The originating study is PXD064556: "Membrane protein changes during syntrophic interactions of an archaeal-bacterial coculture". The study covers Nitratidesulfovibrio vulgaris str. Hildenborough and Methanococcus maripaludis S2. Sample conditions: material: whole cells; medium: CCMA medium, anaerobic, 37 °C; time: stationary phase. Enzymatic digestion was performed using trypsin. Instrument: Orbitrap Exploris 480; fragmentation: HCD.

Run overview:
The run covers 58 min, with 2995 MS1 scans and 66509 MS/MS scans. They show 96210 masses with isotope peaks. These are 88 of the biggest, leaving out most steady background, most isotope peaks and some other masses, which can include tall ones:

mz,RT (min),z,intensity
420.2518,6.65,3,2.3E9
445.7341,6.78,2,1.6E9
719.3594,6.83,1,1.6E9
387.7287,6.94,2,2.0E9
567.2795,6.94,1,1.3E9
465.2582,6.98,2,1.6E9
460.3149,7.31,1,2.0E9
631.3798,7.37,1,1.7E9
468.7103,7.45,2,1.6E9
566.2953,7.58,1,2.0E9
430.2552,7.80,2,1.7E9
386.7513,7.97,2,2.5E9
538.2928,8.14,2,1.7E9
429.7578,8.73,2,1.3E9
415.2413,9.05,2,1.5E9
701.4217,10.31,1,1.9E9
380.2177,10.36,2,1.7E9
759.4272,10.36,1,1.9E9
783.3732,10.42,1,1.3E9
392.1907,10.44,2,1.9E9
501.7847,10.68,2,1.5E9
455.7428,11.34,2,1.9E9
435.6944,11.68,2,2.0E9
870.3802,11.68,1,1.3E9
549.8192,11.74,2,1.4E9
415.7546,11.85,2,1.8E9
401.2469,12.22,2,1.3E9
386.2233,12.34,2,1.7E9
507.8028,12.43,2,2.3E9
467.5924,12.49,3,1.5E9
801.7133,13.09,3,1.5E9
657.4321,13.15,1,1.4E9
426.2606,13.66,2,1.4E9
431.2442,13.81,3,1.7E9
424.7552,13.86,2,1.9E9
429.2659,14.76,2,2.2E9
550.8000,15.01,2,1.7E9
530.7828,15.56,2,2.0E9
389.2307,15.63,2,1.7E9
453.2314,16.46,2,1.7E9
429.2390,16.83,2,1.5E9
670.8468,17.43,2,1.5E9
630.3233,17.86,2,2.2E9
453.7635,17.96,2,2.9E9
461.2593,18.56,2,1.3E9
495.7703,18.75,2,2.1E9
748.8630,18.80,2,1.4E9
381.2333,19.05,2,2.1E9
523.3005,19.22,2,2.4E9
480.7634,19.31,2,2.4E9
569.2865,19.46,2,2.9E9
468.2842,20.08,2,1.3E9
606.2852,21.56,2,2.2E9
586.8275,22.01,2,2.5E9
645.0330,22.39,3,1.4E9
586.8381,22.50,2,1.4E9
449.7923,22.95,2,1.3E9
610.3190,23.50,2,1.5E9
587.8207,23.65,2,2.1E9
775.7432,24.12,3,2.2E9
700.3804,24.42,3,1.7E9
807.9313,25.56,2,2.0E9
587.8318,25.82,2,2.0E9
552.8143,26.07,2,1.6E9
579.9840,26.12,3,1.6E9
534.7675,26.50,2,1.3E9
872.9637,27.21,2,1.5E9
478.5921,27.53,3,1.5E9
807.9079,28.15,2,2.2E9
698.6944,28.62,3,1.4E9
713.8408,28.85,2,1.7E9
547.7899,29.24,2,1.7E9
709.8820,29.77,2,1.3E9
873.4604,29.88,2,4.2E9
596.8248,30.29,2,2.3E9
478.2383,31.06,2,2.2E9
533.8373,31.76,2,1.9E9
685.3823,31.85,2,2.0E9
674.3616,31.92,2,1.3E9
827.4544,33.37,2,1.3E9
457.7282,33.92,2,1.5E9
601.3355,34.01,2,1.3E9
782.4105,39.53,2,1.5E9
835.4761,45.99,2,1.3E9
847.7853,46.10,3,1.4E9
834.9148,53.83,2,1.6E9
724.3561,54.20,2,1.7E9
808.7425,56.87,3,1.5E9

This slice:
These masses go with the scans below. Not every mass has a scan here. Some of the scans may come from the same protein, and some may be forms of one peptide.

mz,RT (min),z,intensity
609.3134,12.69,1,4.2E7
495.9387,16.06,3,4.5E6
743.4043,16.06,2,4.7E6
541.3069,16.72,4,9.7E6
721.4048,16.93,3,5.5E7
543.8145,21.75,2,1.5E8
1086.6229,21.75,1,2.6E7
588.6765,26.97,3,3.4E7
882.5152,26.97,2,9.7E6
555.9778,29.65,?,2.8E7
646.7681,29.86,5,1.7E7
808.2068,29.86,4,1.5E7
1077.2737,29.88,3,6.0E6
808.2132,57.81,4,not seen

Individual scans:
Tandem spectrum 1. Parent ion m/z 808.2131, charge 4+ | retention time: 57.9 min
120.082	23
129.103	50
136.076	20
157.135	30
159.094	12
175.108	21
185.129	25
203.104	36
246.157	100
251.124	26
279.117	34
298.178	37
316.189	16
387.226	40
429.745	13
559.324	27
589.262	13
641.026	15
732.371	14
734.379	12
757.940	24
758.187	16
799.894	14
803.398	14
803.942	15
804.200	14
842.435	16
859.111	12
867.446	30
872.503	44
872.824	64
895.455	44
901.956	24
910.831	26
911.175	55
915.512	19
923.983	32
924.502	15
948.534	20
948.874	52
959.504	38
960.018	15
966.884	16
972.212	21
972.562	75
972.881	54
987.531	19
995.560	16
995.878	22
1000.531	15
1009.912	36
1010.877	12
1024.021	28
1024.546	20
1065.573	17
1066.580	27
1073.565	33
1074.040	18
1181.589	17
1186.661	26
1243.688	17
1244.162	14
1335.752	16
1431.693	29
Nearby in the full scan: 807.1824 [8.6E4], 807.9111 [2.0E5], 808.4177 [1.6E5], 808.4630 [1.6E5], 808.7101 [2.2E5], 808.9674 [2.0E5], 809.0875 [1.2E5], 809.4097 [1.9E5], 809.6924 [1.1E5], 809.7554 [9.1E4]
Shortlist:
#1 TTIAIDPVTRIEGHLKAEVVVENGKVVDAR (fairly confident)
Protein: Periplasmic [NiFe] hydrogenase large subunit (hysA, Q72AS3, Nitratidesulfovibrio vulgaris)
Fragment annotation:
175.108,a2
203.104,b2
246.157,y2
298.178,b3-H2O
316.189,b3
387.226,b4
429.745,y8 2+
559.324,y5
803.942,p-NH3 4+
804.200,p-NH3 4+ isotope
872.503,y24 3+
910.831,y25 3+
948.534,y26 3+
948.874,y26 3+ isotope
972.212,y27 3+
987.531,y9
995.560,b28 3+
1009.912,y28 3+
1186.661,b22 2+
1243.688,b23 2+

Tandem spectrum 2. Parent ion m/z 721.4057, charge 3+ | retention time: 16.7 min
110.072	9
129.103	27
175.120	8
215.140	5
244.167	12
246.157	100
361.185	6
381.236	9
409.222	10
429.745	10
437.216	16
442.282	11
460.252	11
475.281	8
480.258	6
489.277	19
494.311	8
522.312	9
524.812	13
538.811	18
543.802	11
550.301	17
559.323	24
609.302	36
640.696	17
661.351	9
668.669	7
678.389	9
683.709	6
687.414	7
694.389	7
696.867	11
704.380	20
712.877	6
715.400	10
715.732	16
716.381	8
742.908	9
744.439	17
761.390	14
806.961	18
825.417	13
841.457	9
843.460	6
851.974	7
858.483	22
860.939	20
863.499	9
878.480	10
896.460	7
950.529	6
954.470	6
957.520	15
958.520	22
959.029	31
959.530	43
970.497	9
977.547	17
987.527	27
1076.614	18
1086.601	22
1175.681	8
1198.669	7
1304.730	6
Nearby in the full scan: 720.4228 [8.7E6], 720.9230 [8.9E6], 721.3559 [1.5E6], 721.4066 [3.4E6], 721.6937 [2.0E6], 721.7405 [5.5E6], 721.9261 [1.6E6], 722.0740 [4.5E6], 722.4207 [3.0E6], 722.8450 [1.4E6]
Relative to scan 1, the neutral mass is about 1067.63 Da lighter. Shared peaks include that scan's y2, y5, y8 2+ and y9.
Shortlist:
#1 IEGHLKAEVVVENGKVVDAR (confident)
Protein: Periplasmic [NiFe] hydrogenase large subunit (hysA, Q72AS3, Nitratidesulfovibrio vulgaris)
Fragment annotation:
110.072,Imm-H
175.120,y1
215.140,a2
246.157,y2
361.185,y3
409.222,a4
429.745,y8 2+
437.216,b4
460.252,y4
489.277,b9 2+
538.811,b10 2+
543.802,y10 2+
550.301,b5
559.323,y5
640.696,y18 3+
683.709,y19 3+
687.414,y6
715.400,p-H2O 3+
715.732,p-NH3 3+
742.908,y14 2+
744.439,y7
806.961,y15 2+
841.457,y8-NH3
843.460,b16-NH3 2+
851.974,b16 2+
858.483,y8
863.499,y16 2+
878.480,b8
959.029,b18 2+
959.530,b9-H2O
970.497,y9-NH3
977.547,b9
987.527,y9
1076.614,b10
1086.601,y10
1175.681,b11
1304.730,b12

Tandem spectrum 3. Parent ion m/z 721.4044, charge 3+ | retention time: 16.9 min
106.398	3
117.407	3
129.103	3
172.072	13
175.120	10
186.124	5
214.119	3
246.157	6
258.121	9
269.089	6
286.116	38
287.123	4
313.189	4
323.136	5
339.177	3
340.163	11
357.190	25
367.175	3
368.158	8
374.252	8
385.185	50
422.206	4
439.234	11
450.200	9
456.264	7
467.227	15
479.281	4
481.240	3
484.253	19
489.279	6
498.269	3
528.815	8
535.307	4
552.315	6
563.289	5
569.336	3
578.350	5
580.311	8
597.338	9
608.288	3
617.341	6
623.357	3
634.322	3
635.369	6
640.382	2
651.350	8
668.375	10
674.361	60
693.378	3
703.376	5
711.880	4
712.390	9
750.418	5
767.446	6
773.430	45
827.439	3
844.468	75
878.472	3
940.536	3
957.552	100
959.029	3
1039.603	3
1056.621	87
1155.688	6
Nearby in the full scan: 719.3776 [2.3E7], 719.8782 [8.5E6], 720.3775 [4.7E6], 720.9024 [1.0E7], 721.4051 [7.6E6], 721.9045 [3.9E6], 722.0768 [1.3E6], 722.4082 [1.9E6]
Shortlist:
#1 IEGHLKAEVVVENGKVVDAR (tentative)
#2 IEGHLKAEVVEVNGKVVDAR (doubtful)
Protein: Periplasmic [NiFe] hydrogenase large subunit (hysA, Q72AS3, Nitratidesulfovibrio vulgaris), if the peptide is right
Fragment annotation under the best match:
175.120,y1
246.157,y2
489.279,b9 2+
878.472,b8
959.029,b18 2+
Another precursor seems to contribute: GNNVVLAVGQDAKR, charge 2, m/z 720.90; its peaks: b2 172.072, b3 286.116, y3 374.252, b4 385.185, b5 484.253, b6 597.338, y5 617.341, b7 668.375, y6 674.361, b8 767.446, y7 773.430, y8 844.468, y9 957.552, y10 1056.621, y11 1155.688

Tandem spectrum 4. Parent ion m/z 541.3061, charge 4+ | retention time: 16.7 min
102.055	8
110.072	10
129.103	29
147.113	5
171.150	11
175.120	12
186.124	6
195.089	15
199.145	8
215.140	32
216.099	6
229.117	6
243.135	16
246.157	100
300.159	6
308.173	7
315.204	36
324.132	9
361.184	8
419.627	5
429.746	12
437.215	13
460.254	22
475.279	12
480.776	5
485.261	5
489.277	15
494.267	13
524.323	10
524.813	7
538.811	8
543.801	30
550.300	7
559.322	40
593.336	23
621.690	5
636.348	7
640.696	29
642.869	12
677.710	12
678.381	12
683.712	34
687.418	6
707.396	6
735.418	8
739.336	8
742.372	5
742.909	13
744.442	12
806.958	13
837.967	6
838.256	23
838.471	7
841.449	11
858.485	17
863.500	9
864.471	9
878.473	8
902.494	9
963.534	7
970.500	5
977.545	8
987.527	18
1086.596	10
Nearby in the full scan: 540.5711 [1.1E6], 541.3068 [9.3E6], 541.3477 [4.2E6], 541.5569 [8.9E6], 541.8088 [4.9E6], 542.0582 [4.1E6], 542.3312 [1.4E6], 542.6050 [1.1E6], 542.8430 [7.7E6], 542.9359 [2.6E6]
Same neutral mass as scan 2, at another charge and at about the same time. Recurring here: that scan's y9, y10, y10 2+, y14 2+, y15 2+, y16 2+, y18 3+ and y19 3+.
Shortlist:
#1 IEGHLKAEVVVENGKVVDAR (confident)
Protein: Periplasmic [NiFe] hydrogenase large subunit (hysA, Q72AS3, Nitratidesulfovibrio vulgaris)
Fragment annotation:
102.055,Imm-E
110.072,Imm-H
171.150,int. VV-CO
175.120,y1
186.124,int. GK
195.089,int. GH
199.145,int. VV
215.140,a2
229.117,int. EV
243.135,b2
246.157,y2
300.159,b3
308.173,int. GHL
324.132,int. EGH
361.184,y3
429.746,y8 2+
437.215,b4
460.254,y4
480.776,y18 4+
485.261,y9-H2O 2+
489.277,b9 2+
494.267,y9 2+
538.811,b10 2+
543.801,y10 2+
550.300,b5
559.322,y5
593.336,y11 2+
621.690,y17 3+
640.696,y18 3+
642.869,y12 2+
683.712,y19 3+
687.418,y6
707.396,y13 2+
742.909,y14 2+
744.442,y7
806.958,y15 2+
841.449,y8-NH3
858.485,y8
863.500,y16 2+
878.473,b8
970.500,y9-NH3
977.545,b9
987.527,y9
1086.596,y10

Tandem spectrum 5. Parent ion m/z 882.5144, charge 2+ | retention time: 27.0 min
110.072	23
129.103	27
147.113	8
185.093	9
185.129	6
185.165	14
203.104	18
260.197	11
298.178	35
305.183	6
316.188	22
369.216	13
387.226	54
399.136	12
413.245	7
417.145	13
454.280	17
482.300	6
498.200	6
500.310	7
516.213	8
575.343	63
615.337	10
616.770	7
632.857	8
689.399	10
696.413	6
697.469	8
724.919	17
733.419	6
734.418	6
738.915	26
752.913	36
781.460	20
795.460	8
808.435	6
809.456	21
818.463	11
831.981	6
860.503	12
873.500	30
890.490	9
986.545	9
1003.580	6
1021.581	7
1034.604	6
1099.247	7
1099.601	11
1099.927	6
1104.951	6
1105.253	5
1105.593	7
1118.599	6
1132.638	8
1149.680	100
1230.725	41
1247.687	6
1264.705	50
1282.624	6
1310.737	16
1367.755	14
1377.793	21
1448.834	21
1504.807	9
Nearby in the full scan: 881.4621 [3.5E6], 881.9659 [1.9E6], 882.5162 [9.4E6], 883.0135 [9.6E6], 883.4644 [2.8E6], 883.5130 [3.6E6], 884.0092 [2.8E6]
Relative to scan 1, the neutral mass is about 1465.81 Da lighter. The peaks in common include scan 1's b2, b3 and b4.
Shortlist:
#1 TTIAIDPVTRIEGHLK (confident)
Protein: Periplasmic [NiFe] hydrogenase large subunit (hysA, Q72AS3, Nitratidesulfovibrio vulgaris)
Fragment annotation:
110.072,Imm-H
129.103,y1-H2O
147.113,y1
185.093,b2-H2O
185.129,int. IA
203.104,b2
260.197,y2
298.178,b3-H2O
316.188,b3
369.216,b4-H2O
387.226,b4
413.245,int. IAID
454.280,y4
482.300,b5-H2O
500.310,b5
575.343,y10 2+
615.337,b6
632.857,y11 2+
689.399,y12 2+
696.413,y6
724.919,y13 2+
752.913,b14 2+
781.460,y14 2+
809.456,b15 2+
831.981,y15 2+
873.500,p-H2O 2+
1149.680,y10
1247.687,y11-NH3
1264.705,y11
1310.737,b12
1367.755,b13
1377.793,y12
1448.834,y13
1504.807,b14

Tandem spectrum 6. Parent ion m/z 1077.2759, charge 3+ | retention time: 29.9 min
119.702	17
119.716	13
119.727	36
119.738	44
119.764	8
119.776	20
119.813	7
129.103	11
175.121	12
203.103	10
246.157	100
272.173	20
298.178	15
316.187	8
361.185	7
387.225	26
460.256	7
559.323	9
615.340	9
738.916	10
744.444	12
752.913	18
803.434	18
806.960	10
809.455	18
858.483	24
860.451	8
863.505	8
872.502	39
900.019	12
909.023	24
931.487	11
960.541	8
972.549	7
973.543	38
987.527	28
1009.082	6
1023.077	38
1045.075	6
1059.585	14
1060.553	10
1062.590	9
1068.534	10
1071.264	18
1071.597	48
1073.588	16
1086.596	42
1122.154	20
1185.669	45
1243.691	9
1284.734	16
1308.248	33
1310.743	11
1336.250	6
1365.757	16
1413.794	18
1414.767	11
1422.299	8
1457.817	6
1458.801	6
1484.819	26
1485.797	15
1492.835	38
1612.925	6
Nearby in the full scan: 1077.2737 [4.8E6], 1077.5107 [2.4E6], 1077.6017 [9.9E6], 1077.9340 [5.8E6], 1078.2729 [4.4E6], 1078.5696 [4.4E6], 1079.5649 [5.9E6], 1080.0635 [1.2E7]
The same neutral mass as scan 1, in a different charge state, but 28 min earlier. The peaks in common include scan 1's b2, b3, b4, b23 2+, y2, y5 and y9.
Shortlist:
#1 TTIAIDPVTRIEGHLKAEVVVENGKVVDAR (confident)
Protein: Periplasmic [NiFe] hydrogenase large subunit (hysA, Q72AS3, Nitratidesulfovibrio vulgaris)
Fragment annotation:
175.121,y1
203.103,b2
246.157,y2
298.178,b3-H2O
316.187,b3
361.185,y3
387.225,b4
460.256,y4
559.323,y5
615.340,b6
744.444,y7
752.913,b14 2+
806.960,y15 2+
809.455,b15 2+
858.483,y8
863.505,y16 2+
900.019,b17-H2O 2+
909.023,b17 2+
960.541,y18 2+
973.543,b18 2+
987.527,y9
1023.077,b19 2+
1071.264,p-H2O 3+
1071.597,p-NH3 3+
1086.596,y10
1122.154,b21 2+
1185.669,y11
1243.691,b23 2+
1284.734,y12
1308.248,y24 2+
1310.743,b12
1336.250,b25 2+
1365.757,y25 2+
1413.794,y13
1422.299,y26 2+
1457.817,y27 2+
1484.819,y14
1492.835,b28 2+
1612.925,y15

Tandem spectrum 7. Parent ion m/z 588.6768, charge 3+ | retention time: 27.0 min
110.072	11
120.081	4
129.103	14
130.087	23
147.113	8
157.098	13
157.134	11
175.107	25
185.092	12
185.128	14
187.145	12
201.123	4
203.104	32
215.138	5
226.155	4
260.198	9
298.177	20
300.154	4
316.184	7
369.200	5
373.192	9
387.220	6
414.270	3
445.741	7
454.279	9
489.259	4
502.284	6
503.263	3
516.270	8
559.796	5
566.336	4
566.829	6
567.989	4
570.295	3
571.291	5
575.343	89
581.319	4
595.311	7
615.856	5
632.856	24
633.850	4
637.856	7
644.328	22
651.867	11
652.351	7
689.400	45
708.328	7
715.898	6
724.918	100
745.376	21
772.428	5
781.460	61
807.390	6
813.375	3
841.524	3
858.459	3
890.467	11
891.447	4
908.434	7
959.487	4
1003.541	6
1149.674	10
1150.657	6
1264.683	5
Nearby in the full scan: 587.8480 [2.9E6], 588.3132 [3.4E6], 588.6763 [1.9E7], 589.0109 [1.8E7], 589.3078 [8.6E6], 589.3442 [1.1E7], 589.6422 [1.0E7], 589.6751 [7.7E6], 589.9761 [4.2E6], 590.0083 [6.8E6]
Same neutral mass as scan 5, in a different charge state and at about the same time. The peaks in common include scan 5's y2, y4, y10, y10 2+, y11 2+, y12 2+, y13 2+ and y14 2+.
Shortlist:
#1 TTIAIDPVTRIEGHLK (confident)
Protein: Periplasmic [NiFe] hydrogenase large subunit (hysA, Q72AS3, Nitratidesulfovibrio vulgaris)
Fragment annotation:
110.072,Imm-H
129.103,y1-H2O
130.087,y1-NH3
147.113,y1
157.134,int. IA-CO
175.107,a2
185.092,b2-H2O
185.128,int. IA
187.145,int. TI-CO
201.123,int. VT
203.104,b2
215.138,int. TI
260.198,y2
298.177,b3-H2O
300.154,int. AID
316.184,b3
454.279,y4
566.336,y10-H2O 2+
566.829,y10-NH3 2+
575.343,y10 2+
632.856,y11 2+
689.400,y12 2+
724.918,y13 2+
781.460,y14 2+
1149.674,y10
Another precursor seems to contribute: GVDAHEVVTLTGAFHGR, charge 3, m/z 589.31; its peaks: b2 157.098, y3 369.200, y4 516.270, y6 644.328, y7 745.376, y8 858.459

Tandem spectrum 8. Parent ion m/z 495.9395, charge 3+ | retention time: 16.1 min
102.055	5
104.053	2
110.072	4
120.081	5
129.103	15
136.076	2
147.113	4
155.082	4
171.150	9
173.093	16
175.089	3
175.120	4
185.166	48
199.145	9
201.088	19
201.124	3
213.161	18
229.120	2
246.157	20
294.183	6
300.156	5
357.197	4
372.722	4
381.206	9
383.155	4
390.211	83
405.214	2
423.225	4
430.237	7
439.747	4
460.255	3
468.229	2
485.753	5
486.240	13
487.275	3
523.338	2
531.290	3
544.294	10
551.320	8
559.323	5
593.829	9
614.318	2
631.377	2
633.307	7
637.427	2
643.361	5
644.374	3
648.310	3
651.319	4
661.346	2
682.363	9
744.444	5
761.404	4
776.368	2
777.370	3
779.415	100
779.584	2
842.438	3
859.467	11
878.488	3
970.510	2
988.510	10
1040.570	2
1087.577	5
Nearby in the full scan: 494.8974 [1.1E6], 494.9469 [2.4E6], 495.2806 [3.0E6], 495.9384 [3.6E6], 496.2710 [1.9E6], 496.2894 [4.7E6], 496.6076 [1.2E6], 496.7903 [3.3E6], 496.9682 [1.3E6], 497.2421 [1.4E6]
Compared with scan 2, the neutral mass is about 676.40 Da lighter. Shared peaks include scan 2's y1, y2, y4, y5 and y7.
Shortlist:
#1 AEVVVEN[+0.9840]GKVVDAR (confident)
Protein: Periplasmic [NiFe] hydrogenase large subunit (hysA, Q72AS3, Nitratidesulfovibrio vulgaris)
Fragment annotation:
102.055,Imm-E
173.093,a2
175.120,y1
201.088,b2
246.157,y2
300.156,b3
372.722,y7 2+
430.237,y8 2+
460.255,y4
485.753,y9-H2O 2+
544.294,y10 2+
559.323,y5
593.829,y11 2+
643.361,y12 2+
744.444,y7
842.438,y8-NH3
859.467,y8
988.510,y9
1087.577,y10

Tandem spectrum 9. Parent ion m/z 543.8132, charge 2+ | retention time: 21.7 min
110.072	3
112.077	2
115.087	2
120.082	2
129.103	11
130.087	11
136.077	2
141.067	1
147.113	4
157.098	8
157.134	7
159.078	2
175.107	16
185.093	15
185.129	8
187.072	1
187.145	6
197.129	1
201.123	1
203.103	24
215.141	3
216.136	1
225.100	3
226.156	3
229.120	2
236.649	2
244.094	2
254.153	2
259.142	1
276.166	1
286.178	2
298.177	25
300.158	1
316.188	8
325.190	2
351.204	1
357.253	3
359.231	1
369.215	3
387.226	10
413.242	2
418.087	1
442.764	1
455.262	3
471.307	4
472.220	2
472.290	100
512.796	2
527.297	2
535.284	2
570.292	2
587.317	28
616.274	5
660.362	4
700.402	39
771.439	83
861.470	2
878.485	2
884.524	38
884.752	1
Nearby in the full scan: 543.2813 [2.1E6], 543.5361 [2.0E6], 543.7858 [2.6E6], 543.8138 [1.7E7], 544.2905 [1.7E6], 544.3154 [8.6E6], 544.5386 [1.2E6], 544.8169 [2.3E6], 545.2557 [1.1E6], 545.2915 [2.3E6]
Relative to scan 7, this peptide measures about 677.40 Da lighter. Recurring here: that scan's b2 and b3. Shifted by that mass, divided by the ion's charge: scan 7's y14 2+ to 442.764 (y8 2+ here).
Shortlist:
#1 TTIAIDPVTR (confident)
Protein: Periplasmic [NiFe] hydrogenase large subunit (hysA, Q72AS3, Nitratidesulfovibrio vulgaris)
Fragment annotation:
157.134,int. IA-CO
175.107,a2
185.093,b2-H2O
185.129,int. IA
187.145,int. TI-CO
197.129,int. PV
201.123,int. VT
203.103,b2
215.141,int. TI
229.120,int. ID
259.142,y2-NH3
276.166,y2
286.178,int. TIA
298.177,b3-H2O
300.158,int. AID
316.188,b3
359.231,a4
369.215,b4-H2O
387.226,b4
413.242,int. IAID
442.764,y8 2+
455.262,y4-NH3
472.290,y4
570.292,y5-NH3
587.317,y5
700.402,y6
771.439,y7
884.524,y8

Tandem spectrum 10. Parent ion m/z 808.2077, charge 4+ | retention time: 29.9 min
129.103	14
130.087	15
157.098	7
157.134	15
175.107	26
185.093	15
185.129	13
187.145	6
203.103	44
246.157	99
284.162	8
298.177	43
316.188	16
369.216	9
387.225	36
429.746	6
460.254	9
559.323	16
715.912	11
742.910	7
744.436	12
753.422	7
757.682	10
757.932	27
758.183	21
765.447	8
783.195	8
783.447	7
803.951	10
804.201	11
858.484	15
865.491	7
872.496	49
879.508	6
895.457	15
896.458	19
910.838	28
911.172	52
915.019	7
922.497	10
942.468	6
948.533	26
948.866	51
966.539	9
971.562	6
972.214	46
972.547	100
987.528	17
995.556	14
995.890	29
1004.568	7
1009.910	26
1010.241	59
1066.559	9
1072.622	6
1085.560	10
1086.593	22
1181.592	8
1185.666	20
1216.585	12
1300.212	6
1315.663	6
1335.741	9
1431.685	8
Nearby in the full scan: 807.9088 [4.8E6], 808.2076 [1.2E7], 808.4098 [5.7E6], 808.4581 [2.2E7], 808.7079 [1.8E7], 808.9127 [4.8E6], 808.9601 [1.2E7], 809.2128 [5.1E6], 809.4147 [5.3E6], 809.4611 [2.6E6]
Same neutral mass as scan 6, at another charge and at about the same time. Recurring here: scan 6's y2, y4, y5, y7, y8, y9, y10 and y11.
Shortlist:
#1 TTIAIDPVTRIEGHLKAEVVVENGKVVDAR (fairly confident)
Protein: Periplasmic [NiFe] hydrogenase large subunit (hysA, Q72AS3, Nitratidesulfovibrio vulgaris)
Fragment annotation:
157.134,int. IA-CO
175.107,a2
185.093,b2-H2O
185.129,int. IA
203.103,b2
246.157,y2
298.177,b3-H2O
316.188,b3
369.216,b4-H2O
387.225,b4
429.746,y8 2+
460.254,y4
559.323,y5
742.910,y14 2+
744.436,y7
757.682,y28 4+
757.932,y28 4+ isotope
758.183,y28 4+ 2nd isotope
803.951,p-NH3 4+
804.201,p-NH3 4+ isotope
858.484,y8
872.496,y24 3+
910.838,y25 3+
911.172,y25 3+ isotope
948.533,y26 3+
948.866,y26 3+ isotope
972.214,y27 3+
972.547,y27 3+ isotope
987.528,y9
995.556,b28 3+
995.890,b28 3+ isotope
1009.910,y28 3+
1010.241,y28 3+ isotope
1072.622,b20 2+
1086.593,y10
1185.666,y11

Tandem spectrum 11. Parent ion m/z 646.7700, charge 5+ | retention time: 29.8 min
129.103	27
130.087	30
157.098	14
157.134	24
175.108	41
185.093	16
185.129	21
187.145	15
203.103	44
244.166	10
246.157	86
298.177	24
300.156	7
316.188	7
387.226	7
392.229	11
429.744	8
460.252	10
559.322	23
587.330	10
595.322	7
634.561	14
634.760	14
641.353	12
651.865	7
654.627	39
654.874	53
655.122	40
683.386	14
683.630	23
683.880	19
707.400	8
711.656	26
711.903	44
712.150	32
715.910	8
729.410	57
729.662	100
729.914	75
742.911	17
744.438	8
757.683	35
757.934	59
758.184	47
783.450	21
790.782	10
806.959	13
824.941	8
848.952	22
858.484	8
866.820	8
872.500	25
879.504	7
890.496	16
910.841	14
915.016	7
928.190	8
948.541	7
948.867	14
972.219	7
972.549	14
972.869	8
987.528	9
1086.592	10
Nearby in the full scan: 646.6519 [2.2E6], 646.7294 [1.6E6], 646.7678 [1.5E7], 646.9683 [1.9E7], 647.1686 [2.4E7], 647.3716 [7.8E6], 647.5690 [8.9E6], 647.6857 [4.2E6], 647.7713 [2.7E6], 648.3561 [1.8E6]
Same neutral mass as scan 6, in a different charge state and at about the same time. Recurring here: scan 6's y2, y4, y5, y7, y8, y9, y10 and y15 2+.
Shortlist:
#1 TTIAIDPVTRIEGHLKAEVVVENGKVVDAR (confident)
Protein: Periplasmic [NiFe] hydrogenase large subunit (hysA, Q72AS3, Nitratidesulfovibrio vulgaris)
Fragment annotation:
175.108,a2
185.093,b2-H2O
203.103,b2
246.157,y2
298.177,b3-H2O
300.156,int. AID
316.188,b3
387.226,b4
429.744,y8 2+
460.252,y4
559.322,y5
707.400,y13 2+
742.911,y14 2+
744.438,y7
806.959,y15 2+
858.484,y8
872.500,y24 3+
910.841,y25 3+
948.541,y26 3+
972.219,y27 3+
972.549,y27 3+ isotope
987.528,y9
1086.592,y10

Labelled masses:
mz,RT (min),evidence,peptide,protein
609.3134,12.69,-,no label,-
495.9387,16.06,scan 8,AEVVVEN[+0.9840]GKVVDAR,hysA
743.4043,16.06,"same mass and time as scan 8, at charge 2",AEVVVEN[+0.9840]GKVVDAR,hysA
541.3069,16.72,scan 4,IEGHLKAEVVVENGKVVDAR,hysA
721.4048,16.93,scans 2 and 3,IEGHLKAEVVVENGKVVDAR,hysA
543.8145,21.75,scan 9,TTIAIDPVTR,hysA
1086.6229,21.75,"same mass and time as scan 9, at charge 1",TTIAIDPVTR,hysA
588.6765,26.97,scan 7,TTIAIDPVTRIEGHLK,hysA
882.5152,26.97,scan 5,TTIAIDPVTRIEGHLK,hysA
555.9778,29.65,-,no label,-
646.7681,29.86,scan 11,TTIAIDPVTRIEGHLKAEVVVENGKVVDAR,hysA
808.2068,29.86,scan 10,TTIAIDPVTRIEGHLKAEVVVENGKVVDAR,hysA
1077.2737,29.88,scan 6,TTIAIDPVTRIEGHLKAEVVVENGKVVDAR,hysA
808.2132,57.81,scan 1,TTIAIDPVTRIEGHLKAEVVVENGKVVDAR,hysA

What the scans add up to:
- Scans 1, 2, 4, 5, 6, 7, 8, 9, 10 and 11: 5 peptides of Periplasmic [NiFe] hydrogenase large subunit (hysA, Q72AS3, Nitratidesulfovibrio vulgaris). These scans cover residues 17-46 of its 510 residues. Scan 3 may belong here too.